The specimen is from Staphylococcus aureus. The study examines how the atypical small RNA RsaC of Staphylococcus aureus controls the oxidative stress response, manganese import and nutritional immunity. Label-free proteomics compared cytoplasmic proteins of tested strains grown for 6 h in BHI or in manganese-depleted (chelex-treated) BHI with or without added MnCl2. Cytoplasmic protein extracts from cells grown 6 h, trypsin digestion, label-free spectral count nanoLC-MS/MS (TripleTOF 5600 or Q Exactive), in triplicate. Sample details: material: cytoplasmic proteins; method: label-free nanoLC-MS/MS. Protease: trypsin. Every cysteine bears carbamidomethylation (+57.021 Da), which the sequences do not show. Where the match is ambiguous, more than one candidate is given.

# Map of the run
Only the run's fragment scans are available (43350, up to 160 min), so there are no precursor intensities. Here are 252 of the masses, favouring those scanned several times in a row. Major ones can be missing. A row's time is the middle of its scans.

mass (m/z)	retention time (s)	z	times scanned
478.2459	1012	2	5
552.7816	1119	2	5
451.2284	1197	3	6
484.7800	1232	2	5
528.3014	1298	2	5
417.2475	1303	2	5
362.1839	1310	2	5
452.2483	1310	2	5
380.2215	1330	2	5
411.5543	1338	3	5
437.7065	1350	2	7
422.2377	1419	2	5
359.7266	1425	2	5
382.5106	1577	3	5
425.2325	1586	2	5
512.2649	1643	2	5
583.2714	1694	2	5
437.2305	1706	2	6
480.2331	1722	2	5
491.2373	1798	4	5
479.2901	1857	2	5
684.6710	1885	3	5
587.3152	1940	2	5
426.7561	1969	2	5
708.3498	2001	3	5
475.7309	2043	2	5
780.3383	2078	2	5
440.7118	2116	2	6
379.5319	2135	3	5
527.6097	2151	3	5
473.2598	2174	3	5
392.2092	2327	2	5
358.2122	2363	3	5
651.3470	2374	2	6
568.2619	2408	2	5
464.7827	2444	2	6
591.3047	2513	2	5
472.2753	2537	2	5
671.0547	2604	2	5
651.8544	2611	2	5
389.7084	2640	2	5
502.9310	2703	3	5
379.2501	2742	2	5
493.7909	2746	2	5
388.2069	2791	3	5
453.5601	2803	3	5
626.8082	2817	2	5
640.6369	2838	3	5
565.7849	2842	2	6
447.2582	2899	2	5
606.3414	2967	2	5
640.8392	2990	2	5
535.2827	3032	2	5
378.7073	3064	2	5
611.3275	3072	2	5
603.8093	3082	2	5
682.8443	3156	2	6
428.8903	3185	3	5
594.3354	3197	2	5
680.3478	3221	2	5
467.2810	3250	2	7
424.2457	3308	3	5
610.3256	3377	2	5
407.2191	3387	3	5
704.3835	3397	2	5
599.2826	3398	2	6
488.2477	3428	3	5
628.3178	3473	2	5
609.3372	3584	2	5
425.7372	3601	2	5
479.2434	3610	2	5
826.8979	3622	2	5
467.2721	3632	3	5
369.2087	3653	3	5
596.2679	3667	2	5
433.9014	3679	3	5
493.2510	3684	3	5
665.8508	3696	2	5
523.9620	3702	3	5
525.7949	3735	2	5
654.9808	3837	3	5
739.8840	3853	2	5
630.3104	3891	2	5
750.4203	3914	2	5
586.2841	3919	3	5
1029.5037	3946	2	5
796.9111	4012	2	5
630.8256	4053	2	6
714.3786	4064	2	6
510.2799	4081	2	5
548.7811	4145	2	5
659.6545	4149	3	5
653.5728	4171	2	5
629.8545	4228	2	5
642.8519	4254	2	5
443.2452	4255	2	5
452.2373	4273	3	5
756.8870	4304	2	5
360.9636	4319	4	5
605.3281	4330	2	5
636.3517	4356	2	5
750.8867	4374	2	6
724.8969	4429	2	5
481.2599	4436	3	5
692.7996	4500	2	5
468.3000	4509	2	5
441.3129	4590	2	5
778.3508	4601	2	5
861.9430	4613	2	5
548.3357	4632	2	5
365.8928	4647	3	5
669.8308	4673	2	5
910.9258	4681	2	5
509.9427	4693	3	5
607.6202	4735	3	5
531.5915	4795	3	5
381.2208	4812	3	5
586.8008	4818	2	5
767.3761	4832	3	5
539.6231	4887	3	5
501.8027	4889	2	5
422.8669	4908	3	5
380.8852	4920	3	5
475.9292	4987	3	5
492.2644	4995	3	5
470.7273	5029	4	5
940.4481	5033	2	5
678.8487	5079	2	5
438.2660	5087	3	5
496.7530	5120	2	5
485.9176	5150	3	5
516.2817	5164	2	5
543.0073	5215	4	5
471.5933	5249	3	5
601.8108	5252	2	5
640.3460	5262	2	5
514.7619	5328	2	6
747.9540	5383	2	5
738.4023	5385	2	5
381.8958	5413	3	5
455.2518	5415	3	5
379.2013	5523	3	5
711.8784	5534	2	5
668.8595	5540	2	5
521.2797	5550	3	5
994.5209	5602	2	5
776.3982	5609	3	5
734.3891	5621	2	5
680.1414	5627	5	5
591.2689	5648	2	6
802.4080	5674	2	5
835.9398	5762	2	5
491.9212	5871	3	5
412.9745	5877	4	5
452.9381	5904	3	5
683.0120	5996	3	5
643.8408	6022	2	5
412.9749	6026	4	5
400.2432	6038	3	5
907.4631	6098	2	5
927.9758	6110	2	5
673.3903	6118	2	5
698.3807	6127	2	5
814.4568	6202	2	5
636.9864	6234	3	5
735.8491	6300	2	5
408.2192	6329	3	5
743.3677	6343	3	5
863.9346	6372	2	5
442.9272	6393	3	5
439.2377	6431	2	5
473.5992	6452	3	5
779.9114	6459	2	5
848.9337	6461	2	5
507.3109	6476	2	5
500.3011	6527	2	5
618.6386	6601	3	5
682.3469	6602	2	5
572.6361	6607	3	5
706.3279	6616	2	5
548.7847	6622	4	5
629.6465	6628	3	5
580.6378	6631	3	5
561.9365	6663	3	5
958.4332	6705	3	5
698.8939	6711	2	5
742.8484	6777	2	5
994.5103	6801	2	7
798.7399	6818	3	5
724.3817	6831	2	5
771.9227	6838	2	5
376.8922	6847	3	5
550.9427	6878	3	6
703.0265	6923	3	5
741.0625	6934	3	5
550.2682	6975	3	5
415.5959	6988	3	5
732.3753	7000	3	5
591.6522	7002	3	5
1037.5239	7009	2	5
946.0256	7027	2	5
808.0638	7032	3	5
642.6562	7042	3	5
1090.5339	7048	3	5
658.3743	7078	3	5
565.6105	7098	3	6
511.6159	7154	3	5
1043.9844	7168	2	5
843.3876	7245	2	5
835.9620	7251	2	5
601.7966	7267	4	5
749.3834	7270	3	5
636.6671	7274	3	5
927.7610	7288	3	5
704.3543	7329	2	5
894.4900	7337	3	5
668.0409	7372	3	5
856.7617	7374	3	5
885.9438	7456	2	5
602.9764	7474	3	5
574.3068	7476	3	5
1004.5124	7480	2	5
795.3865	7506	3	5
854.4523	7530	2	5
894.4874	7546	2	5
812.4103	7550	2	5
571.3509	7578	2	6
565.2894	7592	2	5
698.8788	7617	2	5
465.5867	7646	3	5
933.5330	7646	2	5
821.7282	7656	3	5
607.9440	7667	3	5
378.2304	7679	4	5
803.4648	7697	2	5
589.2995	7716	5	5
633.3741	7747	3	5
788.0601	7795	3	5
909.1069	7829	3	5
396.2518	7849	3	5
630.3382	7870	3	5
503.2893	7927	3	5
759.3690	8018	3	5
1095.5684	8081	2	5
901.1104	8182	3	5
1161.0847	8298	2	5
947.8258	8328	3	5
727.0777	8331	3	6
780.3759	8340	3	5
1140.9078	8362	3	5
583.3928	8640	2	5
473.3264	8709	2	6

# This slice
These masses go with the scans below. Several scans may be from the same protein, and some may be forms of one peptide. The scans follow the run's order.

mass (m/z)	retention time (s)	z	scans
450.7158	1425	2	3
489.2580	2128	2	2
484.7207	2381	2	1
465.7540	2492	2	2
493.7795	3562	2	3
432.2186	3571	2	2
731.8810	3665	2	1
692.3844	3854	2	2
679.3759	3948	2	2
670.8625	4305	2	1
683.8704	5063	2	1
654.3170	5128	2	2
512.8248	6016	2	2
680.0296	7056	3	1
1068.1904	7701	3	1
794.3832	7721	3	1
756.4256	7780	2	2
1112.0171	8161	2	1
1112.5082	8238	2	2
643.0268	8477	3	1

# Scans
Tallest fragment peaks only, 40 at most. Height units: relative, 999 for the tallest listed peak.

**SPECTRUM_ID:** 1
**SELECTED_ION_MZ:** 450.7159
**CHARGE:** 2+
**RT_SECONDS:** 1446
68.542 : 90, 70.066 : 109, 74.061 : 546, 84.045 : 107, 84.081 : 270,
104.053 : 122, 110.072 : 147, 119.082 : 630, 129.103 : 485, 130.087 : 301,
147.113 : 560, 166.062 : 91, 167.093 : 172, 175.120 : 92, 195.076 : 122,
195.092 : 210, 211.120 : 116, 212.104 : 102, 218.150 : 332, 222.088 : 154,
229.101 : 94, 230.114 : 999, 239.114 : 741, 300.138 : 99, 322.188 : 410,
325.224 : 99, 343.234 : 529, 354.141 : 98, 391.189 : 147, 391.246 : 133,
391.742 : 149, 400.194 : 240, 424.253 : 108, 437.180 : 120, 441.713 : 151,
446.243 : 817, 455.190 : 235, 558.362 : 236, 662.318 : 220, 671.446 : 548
Proposed sequence: THTDPMAK [99%]
Protein: tRNA threonylcarbamoyladenosine dehydratase (T(6)A37 dehydratase) (tcdA, A0A0U1MMC9)
Fragment ions:
  147.11 y1
  218.15 y2
  446.24 y4
  662.32 y6
  400.19 y7²⁺
  239.11 b2
  455.19 b4
  129.10 y1-H2O
  130.09 y1-NH3
  391.19 y7-H2O²⁺
  437.18 b4-H2O
  74.06 a1
  211.12 a2
  441.71 precursor-H2O²⁺
  229.10 internal PM
  300.14 internal PMA
  354.14 internal HTD
  70.07 Imm-P
  84.08 Imm-K-NH3
  104.05 Imm-M
  110.07 Imm-H

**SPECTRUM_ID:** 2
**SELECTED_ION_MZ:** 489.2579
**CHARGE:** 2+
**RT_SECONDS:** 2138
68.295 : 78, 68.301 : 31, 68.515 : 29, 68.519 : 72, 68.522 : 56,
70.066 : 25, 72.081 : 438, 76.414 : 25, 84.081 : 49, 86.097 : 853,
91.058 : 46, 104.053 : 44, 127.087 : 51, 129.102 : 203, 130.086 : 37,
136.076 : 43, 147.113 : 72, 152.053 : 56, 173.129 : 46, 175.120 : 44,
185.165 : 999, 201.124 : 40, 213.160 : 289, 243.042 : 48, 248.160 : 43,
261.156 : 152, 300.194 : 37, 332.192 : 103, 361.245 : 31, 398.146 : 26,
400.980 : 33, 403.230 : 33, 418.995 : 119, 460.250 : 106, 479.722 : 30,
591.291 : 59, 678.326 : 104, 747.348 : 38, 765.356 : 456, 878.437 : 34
Proposed sequence: VISSMGAANK [99%]
Protein: tRNA threonylcarbamoyladenosine dehydratase (T(6)A37 dehydratase) (tcdA, A0A0U1MMC9)
Fragment ions:
  147.11 y1
  261.16 y2
  332.19 y3
  403.23 y4
  460.25 y5
  591.29 y6
  678.33 y7
  765.36 y8
  878.44 y9
  213.16 b2
  300.19 b3
  129.10 y1-H2O
  130.09 y1-NH3
  747.35 y8-H2O
  185.17 a2
  173.13 internal IS-CO
  201.12 internal IS
  72.08 Imm-V
  84.08 Imm-K-NH3
  86.10 Imm-L/I
  104.05 Imm-M

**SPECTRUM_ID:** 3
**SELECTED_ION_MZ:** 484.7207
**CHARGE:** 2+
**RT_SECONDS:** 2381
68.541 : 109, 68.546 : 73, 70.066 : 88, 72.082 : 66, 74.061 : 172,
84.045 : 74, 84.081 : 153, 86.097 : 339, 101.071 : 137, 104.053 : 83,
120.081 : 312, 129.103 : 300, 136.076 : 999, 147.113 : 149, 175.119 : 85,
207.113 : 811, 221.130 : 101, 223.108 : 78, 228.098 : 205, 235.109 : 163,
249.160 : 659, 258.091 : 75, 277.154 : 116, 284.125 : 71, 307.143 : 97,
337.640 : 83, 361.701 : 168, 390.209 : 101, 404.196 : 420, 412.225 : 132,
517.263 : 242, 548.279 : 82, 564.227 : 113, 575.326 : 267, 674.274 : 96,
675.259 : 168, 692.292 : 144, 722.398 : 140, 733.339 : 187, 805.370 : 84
Proposed sequence: YLQCPCK [99%]
Protein: Helicase loader (dnaI, A0A0U1MMS5)
Fragment ions:
  147.11 y1
  307.14 y2
  404.20 y3
  564.23 y4
  692.29 y5
  805.37 y6
  277.15 b2
  129.10 y1-H2O
  675.26 y5-NH3
  249.16 a2
  258.09 internal CP
  70.07 Imm-P
  84.05 Imm-Q-NH3
  84.08 Imm-K-NH3
  86.10 Imm-L/I
  101.07 Imm-Q
  136.08 Imm-Y

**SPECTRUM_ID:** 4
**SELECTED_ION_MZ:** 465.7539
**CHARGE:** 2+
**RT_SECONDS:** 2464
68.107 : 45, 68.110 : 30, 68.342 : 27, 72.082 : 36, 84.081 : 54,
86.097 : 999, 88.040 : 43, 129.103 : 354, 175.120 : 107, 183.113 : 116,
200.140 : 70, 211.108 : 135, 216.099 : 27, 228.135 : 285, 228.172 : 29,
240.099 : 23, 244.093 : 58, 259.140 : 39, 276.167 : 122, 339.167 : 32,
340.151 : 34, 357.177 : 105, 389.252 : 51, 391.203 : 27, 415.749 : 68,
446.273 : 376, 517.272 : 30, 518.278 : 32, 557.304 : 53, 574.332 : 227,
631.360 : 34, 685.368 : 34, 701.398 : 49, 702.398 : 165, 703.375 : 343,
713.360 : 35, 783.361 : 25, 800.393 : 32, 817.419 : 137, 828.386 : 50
Proposed sequence: LNEQGITR [99%]
Protein: Valine--tRNA ligase (valS, Q931Q1)
Fragment ions:
  175.12 y1
  276.17 y2
  389.25 y3
  446.27 y4
  574.33 y5
  703.38 y6
  817.42 y7
  228.14 b2
  357.18 b3
  259.14 y2-NH3
  557.30 y5-NH3
  685.37 y6-H2O
  800.39 y7-NH3
  211.11 b2-NH3
  339.17 b3-H2O
  340.15 b3-NH3
  200.14 a2
  216.10 internal NE-CO
  244.09 internal NE
  86.10 Imm-L/I

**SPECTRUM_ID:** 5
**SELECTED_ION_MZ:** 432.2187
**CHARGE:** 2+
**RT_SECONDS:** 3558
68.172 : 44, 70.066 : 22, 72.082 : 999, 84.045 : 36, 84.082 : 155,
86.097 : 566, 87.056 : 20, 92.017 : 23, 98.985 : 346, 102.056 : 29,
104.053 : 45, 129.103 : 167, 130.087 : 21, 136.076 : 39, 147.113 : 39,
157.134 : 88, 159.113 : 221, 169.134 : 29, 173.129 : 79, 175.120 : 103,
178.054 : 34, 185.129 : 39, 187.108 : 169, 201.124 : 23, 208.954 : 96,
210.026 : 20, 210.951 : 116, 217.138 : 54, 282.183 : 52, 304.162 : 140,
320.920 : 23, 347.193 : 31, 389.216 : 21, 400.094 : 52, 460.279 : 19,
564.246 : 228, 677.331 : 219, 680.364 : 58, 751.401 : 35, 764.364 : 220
Proposed sequence: VSLMEER [99%]
Protein: tRNA threonylcarbamoyladenosine dehydratase (T(6)A37 dehydratase) (tcdA, A0A0U1MMC9)
Fragment ions:
  175.12 y1
  304.16 y2
  564.25 y4
  677.33 y5
  764.36 y6
  187.11 b2
  282.18 b3-H2O
  159.11 a2
  173.13 internal SL-CO
  201.12 internal SL
  72.08 Imm-V
  84.05 Imm-E-H2O
  86.10 Imm-L/I
  102.06 Imm-E
  104.05 Imm-M

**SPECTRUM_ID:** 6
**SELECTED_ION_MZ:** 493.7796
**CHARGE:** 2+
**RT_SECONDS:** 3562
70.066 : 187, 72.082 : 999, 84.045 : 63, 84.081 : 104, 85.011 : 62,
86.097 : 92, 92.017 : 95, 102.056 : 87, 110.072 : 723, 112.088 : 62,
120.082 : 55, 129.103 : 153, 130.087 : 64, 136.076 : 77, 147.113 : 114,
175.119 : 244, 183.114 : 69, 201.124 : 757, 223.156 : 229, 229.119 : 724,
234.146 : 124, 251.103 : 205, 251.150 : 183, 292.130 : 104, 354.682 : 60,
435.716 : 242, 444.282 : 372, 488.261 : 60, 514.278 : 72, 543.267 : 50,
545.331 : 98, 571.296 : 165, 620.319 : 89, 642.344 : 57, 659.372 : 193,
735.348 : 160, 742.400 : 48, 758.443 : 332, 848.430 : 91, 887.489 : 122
Proposed sequence: VEVNTPLSK [99%]
Protein: Valine--tRNA ligase (valS, Q931Q1)
Fragment ions:
  147.11 y1
  234.15 y2
  444.28 y4
  545.33 y5
  659.37 y6
  758.44 y7
  887.49 y8
  229.12 b2
  129.10 y1-H2O
  130.09 y1-NH3
  642.34 y6-NH3
  201.12 a2
  70.07 Imm-P
  72.08 Imm-V
  84.05 Imm-E-H2O
  84.08 Imm-K-NH3
  86.10 Imm-L/I
  102.06 Imm-E

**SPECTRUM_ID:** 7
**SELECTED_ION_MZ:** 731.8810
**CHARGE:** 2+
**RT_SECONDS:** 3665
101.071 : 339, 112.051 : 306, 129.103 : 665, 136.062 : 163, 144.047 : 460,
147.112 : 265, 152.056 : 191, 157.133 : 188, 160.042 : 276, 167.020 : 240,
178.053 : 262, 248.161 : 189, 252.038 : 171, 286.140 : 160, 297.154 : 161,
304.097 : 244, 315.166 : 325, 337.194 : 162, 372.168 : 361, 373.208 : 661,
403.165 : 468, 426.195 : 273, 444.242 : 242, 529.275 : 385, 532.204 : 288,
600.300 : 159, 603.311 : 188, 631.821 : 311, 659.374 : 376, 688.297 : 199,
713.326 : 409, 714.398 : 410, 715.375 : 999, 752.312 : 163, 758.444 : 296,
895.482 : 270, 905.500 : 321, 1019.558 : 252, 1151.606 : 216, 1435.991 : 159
Proposed sequence: LSNENFVSKAPEK [99%]
Protein: Valine--tRNA ligase (valS, Q931Q1)
Fragment ions:
  147.11 y1
  373.21 y3
  444.24 y4
  659.37 y6
  758.44 y7
  905.50 y8
  1019.56 y9
  631.82 y11²⁺
  315.17 b3
  129.10 y1-H2O
  297.15 b3-H2O
  426.20 b4-H2O
  688.30 b6-NH3

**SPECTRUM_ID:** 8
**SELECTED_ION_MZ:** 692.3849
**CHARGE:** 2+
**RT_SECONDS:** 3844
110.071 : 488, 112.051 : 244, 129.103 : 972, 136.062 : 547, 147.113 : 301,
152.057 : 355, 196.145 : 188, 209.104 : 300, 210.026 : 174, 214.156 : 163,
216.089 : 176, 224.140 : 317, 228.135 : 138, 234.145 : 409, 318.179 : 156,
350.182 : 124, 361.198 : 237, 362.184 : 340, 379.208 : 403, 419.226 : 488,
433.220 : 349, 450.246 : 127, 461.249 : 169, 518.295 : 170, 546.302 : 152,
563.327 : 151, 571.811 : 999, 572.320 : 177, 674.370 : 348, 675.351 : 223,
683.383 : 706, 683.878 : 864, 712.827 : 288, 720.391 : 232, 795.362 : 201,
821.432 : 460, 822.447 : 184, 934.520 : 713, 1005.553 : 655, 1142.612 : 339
Proposed sequence: QLHALTTTVGQSK [99%]
Protein: tRNA threonylcarbamoyladenosine dehydratase (T(6)A37 dehydratase) (tcdA, A0A0U1MMC9)
Fragment ions:
  147.11 y1
  234.15 y2
  419.23 y4
  518.30 y5
  720.39 y7
  821.43 y8
  934.52 y9
  1005.55 y10
  1142.61 y11
  571.81 y11²⁺
  379.21 b3
  450.25 b4
  563.33 b5
  129.10 y1-H2O
  224.14 b2-H2O
  361.20 b3-H2O
  362.18 b3-NH3
  433.22 b4-NH3
  546.30 b5-NH3
  214.16 a2
  683.38 precursor-H2O²⁺
  683.88 precursor-NH3²⁺
  209.10 internal HA
  110.07 Imm-H

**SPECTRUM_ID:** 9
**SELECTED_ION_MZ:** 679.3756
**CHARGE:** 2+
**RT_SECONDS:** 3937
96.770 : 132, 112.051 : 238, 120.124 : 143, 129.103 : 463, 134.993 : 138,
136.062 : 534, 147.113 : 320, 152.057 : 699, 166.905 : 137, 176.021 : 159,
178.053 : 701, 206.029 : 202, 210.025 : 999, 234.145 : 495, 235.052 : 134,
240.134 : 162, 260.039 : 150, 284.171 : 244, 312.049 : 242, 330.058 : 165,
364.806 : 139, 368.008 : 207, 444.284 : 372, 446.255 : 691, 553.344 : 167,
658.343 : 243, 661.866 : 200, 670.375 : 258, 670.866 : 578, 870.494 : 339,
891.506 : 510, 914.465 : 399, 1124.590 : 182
Compared with scan 6, this peptide measures about 371.19 Da heavier. The peaks in common include scan 6's y1, y2 and y4.
Proposed sequence: QSRVEVNTPLSK [90%]
Protein: Valine--tRNA ligase (valS, Q931Q1)
Fragment ions:
  147.11 y1
  234.15 y2
  444.28 y4
  914.47 b8
  1124.59 b10
  129.10 y1-H2O
  670.38 precursor-H2O²⁺
  670.87 precursor-NH3²⁺

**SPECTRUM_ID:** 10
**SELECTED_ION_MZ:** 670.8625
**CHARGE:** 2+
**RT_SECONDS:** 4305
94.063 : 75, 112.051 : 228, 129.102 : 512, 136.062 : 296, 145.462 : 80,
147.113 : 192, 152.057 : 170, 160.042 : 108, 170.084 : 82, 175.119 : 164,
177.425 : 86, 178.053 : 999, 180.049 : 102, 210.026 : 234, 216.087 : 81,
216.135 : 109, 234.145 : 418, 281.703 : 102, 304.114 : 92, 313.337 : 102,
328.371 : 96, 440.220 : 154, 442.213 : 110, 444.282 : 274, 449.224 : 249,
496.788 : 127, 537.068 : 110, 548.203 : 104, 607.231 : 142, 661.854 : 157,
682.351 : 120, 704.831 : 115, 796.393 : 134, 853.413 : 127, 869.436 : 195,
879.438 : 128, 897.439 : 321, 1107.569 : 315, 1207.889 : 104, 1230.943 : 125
Relative to scan 9, this peptide measures about 17.03 Da lighter. Recurring here: that scan's y1, y2 and y4. Shifted by that mass: that scan's b8 to 897.44, b10 to 1107.57.
Proposed sequence: (-17.03)-QSRVEVNTPLSK [90%]
Protein: Valine--tRNA ligase (valS, Q931Q1)
Fragment ions:
  147.11 y1
  234.15 y2
  444.28 y4
  682.35 b6
  796.39 b7
  897.44 b8
  449.22 b8²⁺
  1107.57 b10
  129.10 y1-H2O
  216.14 y2-H2O
  879.44 b8-H2O
  440.22 b8-H2O²⁺
  661.85 precursor-H2O²⁺

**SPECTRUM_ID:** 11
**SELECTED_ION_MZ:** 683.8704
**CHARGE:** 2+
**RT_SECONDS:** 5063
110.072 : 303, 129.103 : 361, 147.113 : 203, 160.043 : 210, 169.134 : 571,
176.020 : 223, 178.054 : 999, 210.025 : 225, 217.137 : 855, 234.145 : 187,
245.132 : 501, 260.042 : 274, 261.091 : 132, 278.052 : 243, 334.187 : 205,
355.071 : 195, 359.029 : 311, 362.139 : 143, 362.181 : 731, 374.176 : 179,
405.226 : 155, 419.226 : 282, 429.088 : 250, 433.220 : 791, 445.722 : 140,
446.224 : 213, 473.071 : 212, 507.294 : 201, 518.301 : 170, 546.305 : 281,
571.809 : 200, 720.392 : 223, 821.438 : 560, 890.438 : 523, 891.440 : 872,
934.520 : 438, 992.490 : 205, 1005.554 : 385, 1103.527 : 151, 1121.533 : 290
Against scan 8, this peptide measures about 17.03 Da lighter. Shared peaks include scan 8's y1, y2, y4, y5, y7, y8, y9 and y11²⁺. Moved by the same mass: that scan's b3 to 362.18, b4 to 433.22, b5 to 546.31.
Proposed sequence: (-17.03)-QLHALTTTVGQSK [99%]
Protein: tRNA threonylcarbamoyladenosine dehydratase (T(6)A37 dehydratase) (tcdA, A0A0U1MMC9)
Fragment ions:
  147.11 y1
  234.15 y2
  419.23 y4
  518.30 y5
  720.39 y7
  821.44 y8
  934.52 y9
  571.81 y11²⁺
  362.18 b3
  433.22 b4
  546.31 b5
  1005.55 b10
  129.10 y1-H2O
  334.19 a3
  405.23 a4
  110.07 Imm-H

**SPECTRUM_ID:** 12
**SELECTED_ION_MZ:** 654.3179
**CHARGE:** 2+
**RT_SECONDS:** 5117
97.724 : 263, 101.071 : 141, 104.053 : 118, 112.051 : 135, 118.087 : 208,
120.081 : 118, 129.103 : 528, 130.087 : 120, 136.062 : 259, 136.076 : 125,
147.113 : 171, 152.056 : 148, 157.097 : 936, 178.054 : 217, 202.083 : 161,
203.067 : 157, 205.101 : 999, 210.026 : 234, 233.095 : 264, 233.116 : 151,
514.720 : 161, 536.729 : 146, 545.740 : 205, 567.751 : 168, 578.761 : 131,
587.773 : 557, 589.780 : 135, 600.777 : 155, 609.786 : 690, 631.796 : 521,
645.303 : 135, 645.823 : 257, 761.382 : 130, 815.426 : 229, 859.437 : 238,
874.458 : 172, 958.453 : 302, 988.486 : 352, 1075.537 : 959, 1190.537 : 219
Proposed sequence: TMSNLRGVESDV [99%]
Protein: Uncharacterized protein (D7S40_13055, A0A659I5J6)
Fragment ions:
  118.09 y1
  233.12 y2
  761.38 y7
  874.46 y8
  233.10 b2
  859.44 b8
  988.49 b9
  1075.54 b10
  1190.54 b11
  205.10 a2
  645.30 precursor-H2O²⁺
  104.05 Imm-M

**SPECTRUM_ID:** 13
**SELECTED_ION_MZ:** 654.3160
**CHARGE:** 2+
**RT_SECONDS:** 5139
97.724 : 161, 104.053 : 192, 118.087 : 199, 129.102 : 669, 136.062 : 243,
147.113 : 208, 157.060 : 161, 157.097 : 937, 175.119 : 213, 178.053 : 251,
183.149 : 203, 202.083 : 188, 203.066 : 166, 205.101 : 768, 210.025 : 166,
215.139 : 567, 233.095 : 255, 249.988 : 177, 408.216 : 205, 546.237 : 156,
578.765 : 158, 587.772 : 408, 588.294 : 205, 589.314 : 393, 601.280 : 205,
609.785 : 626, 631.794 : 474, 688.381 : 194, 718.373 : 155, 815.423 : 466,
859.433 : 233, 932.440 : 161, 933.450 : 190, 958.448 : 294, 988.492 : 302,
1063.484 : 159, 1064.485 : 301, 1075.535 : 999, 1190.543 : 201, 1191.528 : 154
The same precursor as scan 12 and at about the same time. Recurring here: scan 12's b2, b8, b9, b10, b11 and y1.
Proposed sequence: TMSNLRGVESDV [90%]
Protein: Uncharacterized protein (D7S40_13055, A0A659I5J6)
Fragment ions:
  118.09 y1
  233.10 b2
  859.43 b8
  988.49 b9
  1075.54 b10
  1190.54 b11
  205.10 a2
  104.05 Imm-M

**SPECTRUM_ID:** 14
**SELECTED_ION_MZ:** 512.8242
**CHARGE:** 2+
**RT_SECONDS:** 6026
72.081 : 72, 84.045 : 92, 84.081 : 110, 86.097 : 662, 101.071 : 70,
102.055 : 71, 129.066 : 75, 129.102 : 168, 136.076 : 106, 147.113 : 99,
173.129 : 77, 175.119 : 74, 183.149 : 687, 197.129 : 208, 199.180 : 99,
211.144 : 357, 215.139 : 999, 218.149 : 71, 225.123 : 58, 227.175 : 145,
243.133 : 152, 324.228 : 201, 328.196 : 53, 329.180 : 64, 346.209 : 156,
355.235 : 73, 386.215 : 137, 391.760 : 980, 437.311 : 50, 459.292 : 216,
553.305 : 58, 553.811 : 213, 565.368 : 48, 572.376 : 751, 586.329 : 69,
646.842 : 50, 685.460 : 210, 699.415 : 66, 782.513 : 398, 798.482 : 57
Proposed sequence: EIPILIQAK [99%]
Protein: Valine--tRNA ligase (valS, Q931Q1)
Fragment ions:
  147.11 y1
  218.15 y2
  346.21 y3
  459.29 y4
  572.38 y5
  685.46 y6
  782.51 y7
  391.76 y7²⁺
  243.13 b2
  129.10 y1-H2O
  328.20 y3-H2O
  329.18 y3-NH3
  225.12 b2-H2O
  102.06 a1
  215.14 a2
  183.15 internal IP-CO
  199.18 internal IL-CO
  211.14 internal IP
  227.18 internal IL
  324.23 internal IPI
  355.24 internal LIQ
  437.31 internal IPIL
  565.37 internal PILIQ
  84.05 Imm-E-H2O
  84.08 Imm-K-NH3
  86.10 Imm-L/I
  101.07 Imm-Q

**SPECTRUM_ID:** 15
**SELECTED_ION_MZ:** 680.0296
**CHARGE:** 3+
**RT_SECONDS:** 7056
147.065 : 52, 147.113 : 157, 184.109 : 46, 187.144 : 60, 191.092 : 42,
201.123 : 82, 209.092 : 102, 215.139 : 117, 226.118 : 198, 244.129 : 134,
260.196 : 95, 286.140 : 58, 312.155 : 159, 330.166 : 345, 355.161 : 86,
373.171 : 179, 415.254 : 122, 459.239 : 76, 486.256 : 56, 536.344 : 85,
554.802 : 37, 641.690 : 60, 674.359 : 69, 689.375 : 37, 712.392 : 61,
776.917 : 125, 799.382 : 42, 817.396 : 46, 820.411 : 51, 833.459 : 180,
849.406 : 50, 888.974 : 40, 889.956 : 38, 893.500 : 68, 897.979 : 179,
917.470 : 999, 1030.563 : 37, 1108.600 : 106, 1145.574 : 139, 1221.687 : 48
Proposed sequence: DKEIETTLSQNKDYLIK [99%]
Protein: Valine--tRNA ligase (valS, Q931Q1)
Fragment ions:
  147.11 y1
  260.20 y2
  187.14 y3²⁺
  536.34 y4
  893.50 y7
  1108.60 y9
  554.80 y9²⁺
  1221.69 y10
  712.39 y12²⁺
  776.92 y13²⁺
  833.46 y14²⁺
  897.98 y15²⁺
  641.69 y16³⁺
  244.13 b2
  373.17 b3
  486.26 b4
  817.40 b7
  1145.57 b10
  889.96 b15²⁺
  888.97 y15-H2O²⁺
  226.12 b2-H2O
  355.16 b3-H2O
  799.38 b7-H2O
  674.36 precursor-NH3³⁺
  201.12 internal LS
Further peaks fit a co-eluting peptide: ITDIPMAQLAMR (2+), giving b2 215.14, b3 330.17, y6 689.38, y7 820.41, y8 917.47

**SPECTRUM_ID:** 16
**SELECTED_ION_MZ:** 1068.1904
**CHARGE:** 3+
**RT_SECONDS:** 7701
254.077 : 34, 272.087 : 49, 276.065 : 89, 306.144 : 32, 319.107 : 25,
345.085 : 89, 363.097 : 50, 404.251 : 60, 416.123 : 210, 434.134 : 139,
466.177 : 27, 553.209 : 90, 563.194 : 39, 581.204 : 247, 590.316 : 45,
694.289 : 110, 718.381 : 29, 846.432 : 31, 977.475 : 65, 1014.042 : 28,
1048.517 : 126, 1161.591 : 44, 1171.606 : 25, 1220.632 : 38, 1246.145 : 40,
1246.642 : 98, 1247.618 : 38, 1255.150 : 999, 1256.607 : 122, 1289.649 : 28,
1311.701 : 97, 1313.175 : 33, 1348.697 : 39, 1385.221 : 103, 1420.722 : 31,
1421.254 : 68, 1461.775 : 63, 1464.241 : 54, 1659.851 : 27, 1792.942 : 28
Proposed sequence: none found

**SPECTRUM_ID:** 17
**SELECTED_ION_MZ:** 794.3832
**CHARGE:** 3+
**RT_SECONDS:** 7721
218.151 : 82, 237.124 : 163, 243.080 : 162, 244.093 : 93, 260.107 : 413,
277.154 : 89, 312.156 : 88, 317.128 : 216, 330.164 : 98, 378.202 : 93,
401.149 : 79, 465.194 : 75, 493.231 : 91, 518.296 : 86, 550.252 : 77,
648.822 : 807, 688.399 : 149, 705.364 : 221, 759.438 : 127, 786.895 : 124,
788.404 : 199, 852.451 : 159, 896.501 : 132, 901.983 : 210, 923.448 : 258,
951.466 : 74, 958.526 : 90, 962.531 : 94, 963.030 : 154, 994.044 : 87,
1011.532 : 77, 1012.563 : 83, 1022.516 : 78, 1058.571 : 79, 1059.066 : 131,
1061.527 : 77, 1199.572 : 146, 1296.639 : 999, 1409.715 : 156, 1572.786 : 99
Proposed sequence: MQGYDTLYLPGMDHAGIATQAK [99%]
Protein: Valine--tRNA ligase (valS, Q931Q1)
Fragment ions:
  218.15 y2
  518.30 y5
  688.40 y7
  759.44 y8
  896.50 y9
  1011.53 y10
  1199.57 y12
  1296.64 y13
  648.82 y13²⁺
  1409.72 y14
  705.36 y14²⁺
  1572.79 y15
  786.90 y15²⁺
  951.47 y18²⁺
  1061.53 y20²⁺
  260.11 b2
  317.13 b3
  243.08 b2-NH3
  277.15 internal LY
  312.16 internal DTL-H2O
  330.16 internal DTL
  378.20 internal TLY
  401.15 internal PGMD
  493.23 internal YDTL

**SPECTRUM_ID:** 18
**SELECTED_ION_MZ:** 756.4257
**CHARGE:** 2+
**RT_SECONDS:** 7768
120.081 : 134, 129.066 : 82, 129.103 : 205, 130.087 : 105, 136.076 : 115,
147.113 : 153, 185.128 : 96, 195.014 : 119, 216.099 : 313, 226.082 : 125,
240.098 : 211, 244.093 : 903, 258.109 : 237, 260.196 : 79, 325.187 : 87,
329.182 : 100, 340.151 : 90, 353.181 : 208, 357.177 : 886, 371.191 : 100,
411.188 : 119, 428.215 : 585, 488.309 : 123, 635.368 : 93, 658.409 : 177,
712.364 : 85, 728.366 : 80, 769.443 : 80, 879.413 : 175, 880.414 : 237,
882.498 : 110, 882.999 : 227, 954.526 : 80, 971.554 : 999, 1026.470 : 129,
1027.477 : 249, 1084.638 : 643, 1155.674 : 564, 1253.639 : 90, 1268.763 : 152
Proposed sequence: NELAIGQQGLDLLK [99%]
Protein: tRNA threonylcarbamoyladenosine dehydratase (T(6)A37 dehydratase) (tcdA, A0A0U1MMC9)
Fragment ions:
  147.11 y1
  260.20 y2
  488.31 y4
  658.41 y6
  971.55 y9
  1084.64 y10
  1155.67 y11
  1268.76 y12
  244.09 b2
  357.18 b3
  428.22 b4
  129.10 y1-H2O
  130.09 y1-NH3
  769.44 y7-NH3
  954.53 y9-NH3
  226.08 b2-H2O
  340.15 b3-NH3
  411.19 b4-NH3
  216.10 a2
  329.18 a3
  185.13 internal LA

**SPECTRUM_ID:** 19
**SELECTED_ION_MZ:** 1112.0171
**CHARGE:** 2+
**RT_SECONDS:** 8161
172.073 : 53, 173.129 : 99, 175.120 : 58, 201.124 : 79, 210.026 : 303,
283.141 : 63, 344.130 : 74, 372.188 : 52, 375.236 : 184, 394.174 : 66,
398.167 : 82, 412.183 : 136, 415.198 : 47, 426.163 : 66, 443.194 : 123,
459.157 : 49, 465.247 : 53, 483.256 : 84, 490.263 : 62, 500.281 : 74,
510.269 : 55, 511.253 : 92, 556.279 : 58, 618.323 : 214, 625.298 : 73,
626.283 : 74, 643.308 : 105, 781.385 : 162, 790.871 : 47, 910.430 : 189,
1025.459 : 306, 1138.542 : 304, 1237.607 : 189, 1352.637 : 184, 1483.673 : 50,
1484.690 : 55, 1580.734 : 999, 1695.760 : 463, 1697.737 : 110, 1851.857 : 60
Proposed sequence: SLGNGVDPMDVIDEYGADSLR [99%]
Protein: Valine--tRNA ligase (valS, Q931Q1)
Fragment ions:
  175.12 y1
  375.24 y3
  490.26 y4
  618.32 y6
  781.39 y7
  910.43 y8
  1025.46 y9
  1138.54 y10
  1237.61 y11
  1352.64 y12
  1483.67 y13
  1580.73 y14
  790.87 y14²⁺
  1695.76 y15
  1851.86 y17
  201.12 b2
  372.19 b4
  643.31 b7
  412.18 b5-NH3
  510.27 b6-H2O
  511.25 b6-NH3
  625.30 b7-H2O
  626.28 b7-NH3
  173.13 a2
  172.07 internal GN
  344.13 internal DPM
  443.19 internal VDPM
  459.16 internal DPMD
  556.28 internal PMDVI

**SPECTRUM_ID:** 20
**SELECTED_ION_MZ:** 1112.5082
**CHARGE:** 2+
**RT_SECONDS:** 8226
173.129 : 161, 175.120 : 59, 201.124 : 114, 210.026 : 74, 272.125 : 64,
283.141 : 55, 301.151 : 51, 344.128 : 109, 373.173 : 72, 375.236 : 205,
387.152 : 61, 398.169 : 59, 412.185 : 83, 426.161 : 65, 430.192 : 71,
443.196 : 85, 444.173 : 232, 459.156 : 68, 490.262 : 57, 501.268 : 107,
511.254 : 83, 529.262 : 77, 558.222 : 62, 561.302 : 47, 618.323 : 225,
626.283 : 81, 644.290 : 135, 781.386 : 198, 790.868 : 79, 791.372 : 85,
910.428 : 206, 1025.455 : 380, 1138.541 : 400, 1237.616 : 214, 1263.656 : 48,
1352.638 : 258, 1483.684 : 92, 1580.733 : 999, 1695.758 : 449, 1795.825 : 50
Against scan 19, this peptide measures about 0.98 Da heavier. Recurring here: that scan's y9, y10, y11, y12, y13, y14, y14²⁺ and y15. Shifted by that mass: scan 19's b4 to 373.17, b7 to 644.29.
Proposed sequence: SLGN(+0.98)GVDPMDVIDEYGADSLR [98%]
Protein: Valine--tRNA ligase (valS, Q931Q1)
Fragment ions:
  175.12 y1
  375.24 y3
  490.26 y4
  561.30 y5
  618.32 y6
  781.39 y7
  910.43 y8
  1025.46 y9
  1138.54 y10
  1237.62 y11
  1352.64 y12
  1483.68 y13
  1580.73 y14
  790.87 y14²⁺
  1695.76 y15
  201.12 b2
  373.17 b4
  430.19 b5
  529.26 b6
  644.29 b7
  412.19 b5-H2O
  511.25 b6-H2O
  626.28 b7-H2O
  173.13 a2
  501.27 a6
  272.13 internal N(+0.98)GV
  344.13 internal DPM
  387.15 internal N(+0.98)GVD
  443.20 internal VDPM
  459.16 internal DPMD
  791.37 y14²⁺ isotope

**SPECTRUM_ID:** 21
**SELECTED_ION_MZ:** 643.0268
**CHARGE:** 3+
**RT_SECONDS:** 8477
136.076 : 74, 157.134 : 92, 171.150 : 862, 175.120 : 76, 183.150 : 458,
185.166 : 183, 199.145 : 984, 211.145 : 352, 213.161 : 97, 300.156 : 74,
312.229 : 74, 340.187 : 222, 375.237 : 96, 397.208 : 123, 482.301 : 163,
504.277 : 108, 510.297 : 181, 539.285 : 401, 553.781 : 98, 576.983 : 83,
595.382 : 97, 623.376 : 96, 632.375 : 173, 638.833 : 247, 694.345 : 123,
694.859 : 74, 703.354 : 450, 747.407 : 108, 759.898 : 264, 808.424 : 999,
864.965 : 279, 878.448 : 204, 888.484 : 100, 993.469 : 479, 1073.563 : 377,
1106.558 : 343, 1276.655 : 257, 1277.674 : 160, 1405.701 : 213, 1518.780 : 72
Proposed sequence: VVLPLEGLIDMDKEISR [99%]
Protein: Valine--tRNA ligase (valS, Q931Q1)
Fragment ions:
  175.12 y1
  375.24 y3
  504.28 y4
  632.38 y5
  747.41 y6
  878.45 y7
  993.47 y8
  1106.56 y9
  553.78 y9²⁺
  1276.66 y11
  638.83 y11²⁺
  1405.70 y12
  703.35 y12²⁺
  1518.78 y13
  759.90 y13²⁺
  808.42 y14²⁺
  539.29 y14³⁺
  864.97 y15²⁺
  576.98 y15³⁺
  199.15 b2
  312.23 b3
  694.35 y12-H2O²⁺
  1277.67 b12-H2O
  171.15 a2
  183.15 internal LP-CO
  185.17 internal VL-CO
  211.15 internal LP
  213.16 internal VL
  300.16 internal LEG
  340.19 internal PLE
  397.21 internal PLEG
  510.30 internal PLEGL
  623.38 internal PLEGLI

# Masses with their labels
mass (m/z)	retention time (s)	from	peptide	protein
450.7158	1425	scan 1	THTDPMAK	tcdA
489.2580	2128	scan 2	VISSMGAANK	tcdA
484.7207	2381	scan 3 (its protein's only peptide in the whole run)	YLQCPCK	dnaI (rests on one peptide)
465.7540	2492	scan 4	LNEQGITR	valS
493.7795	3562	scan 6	VEVNTPLSK	valS
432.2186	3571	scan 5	VSLMEER	tcdA
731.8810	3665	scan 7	LSNENFVSKAPEK	valS
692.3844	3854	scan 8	QLHALTTTVGQSK	tcdA
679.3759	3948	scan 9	QSRVEVNTPLSK	valS
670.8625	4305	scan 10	(-17.03)-QSRVEVNTPLSK	valS
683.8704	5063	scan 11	(-17.03)-QLHALTTTVGQSK	tcdA
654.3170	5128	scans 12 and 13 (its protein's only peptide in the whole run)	TMSNLRGVESDV	Uncharacterized protein (A0A659I5J6) (rests on one peptide)
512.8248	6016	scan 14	EIPILIQAK	valS
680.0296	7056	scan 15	DKEIETTLSQNKDYLIK	valS
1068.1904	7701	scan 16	unknown	-
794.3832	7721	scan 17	MQGYDTLYLPGMDHAGIATQAK	valS
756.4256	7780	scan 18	NELAIGQQGLDLLK	tcdA
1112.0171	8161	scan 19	SLGNGVDPMDVIDEYGADSLR	valS
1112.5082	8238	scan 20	SLGN(+0.98)GVDPMDVIDEYGADSLR	valS
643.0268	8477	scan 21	VVLPLEGLIDMDKEISR	valS

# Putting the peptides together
- Scans 1, 2, 5, 8, 11 and 18: 5 peptides of tRNA threonylcarbamoyladenosine dehydratase (T(6)A37 dehydratase) (tcdA, A0A0U1MMC9). These scans cover residues 8-21, 65-84, 142-151 and 165-172 of its 257 residues.
- Scans 4, 6, 7, 9, 10, 14, 15, 17, 19, 20 and 21: 9 peptides of Valine--tRNA ligase (valS, Q931Q1). These scans cover residues 70-91, 96-103, 524-544, 735-772, 801-817 and 836-848 of its 876 residues.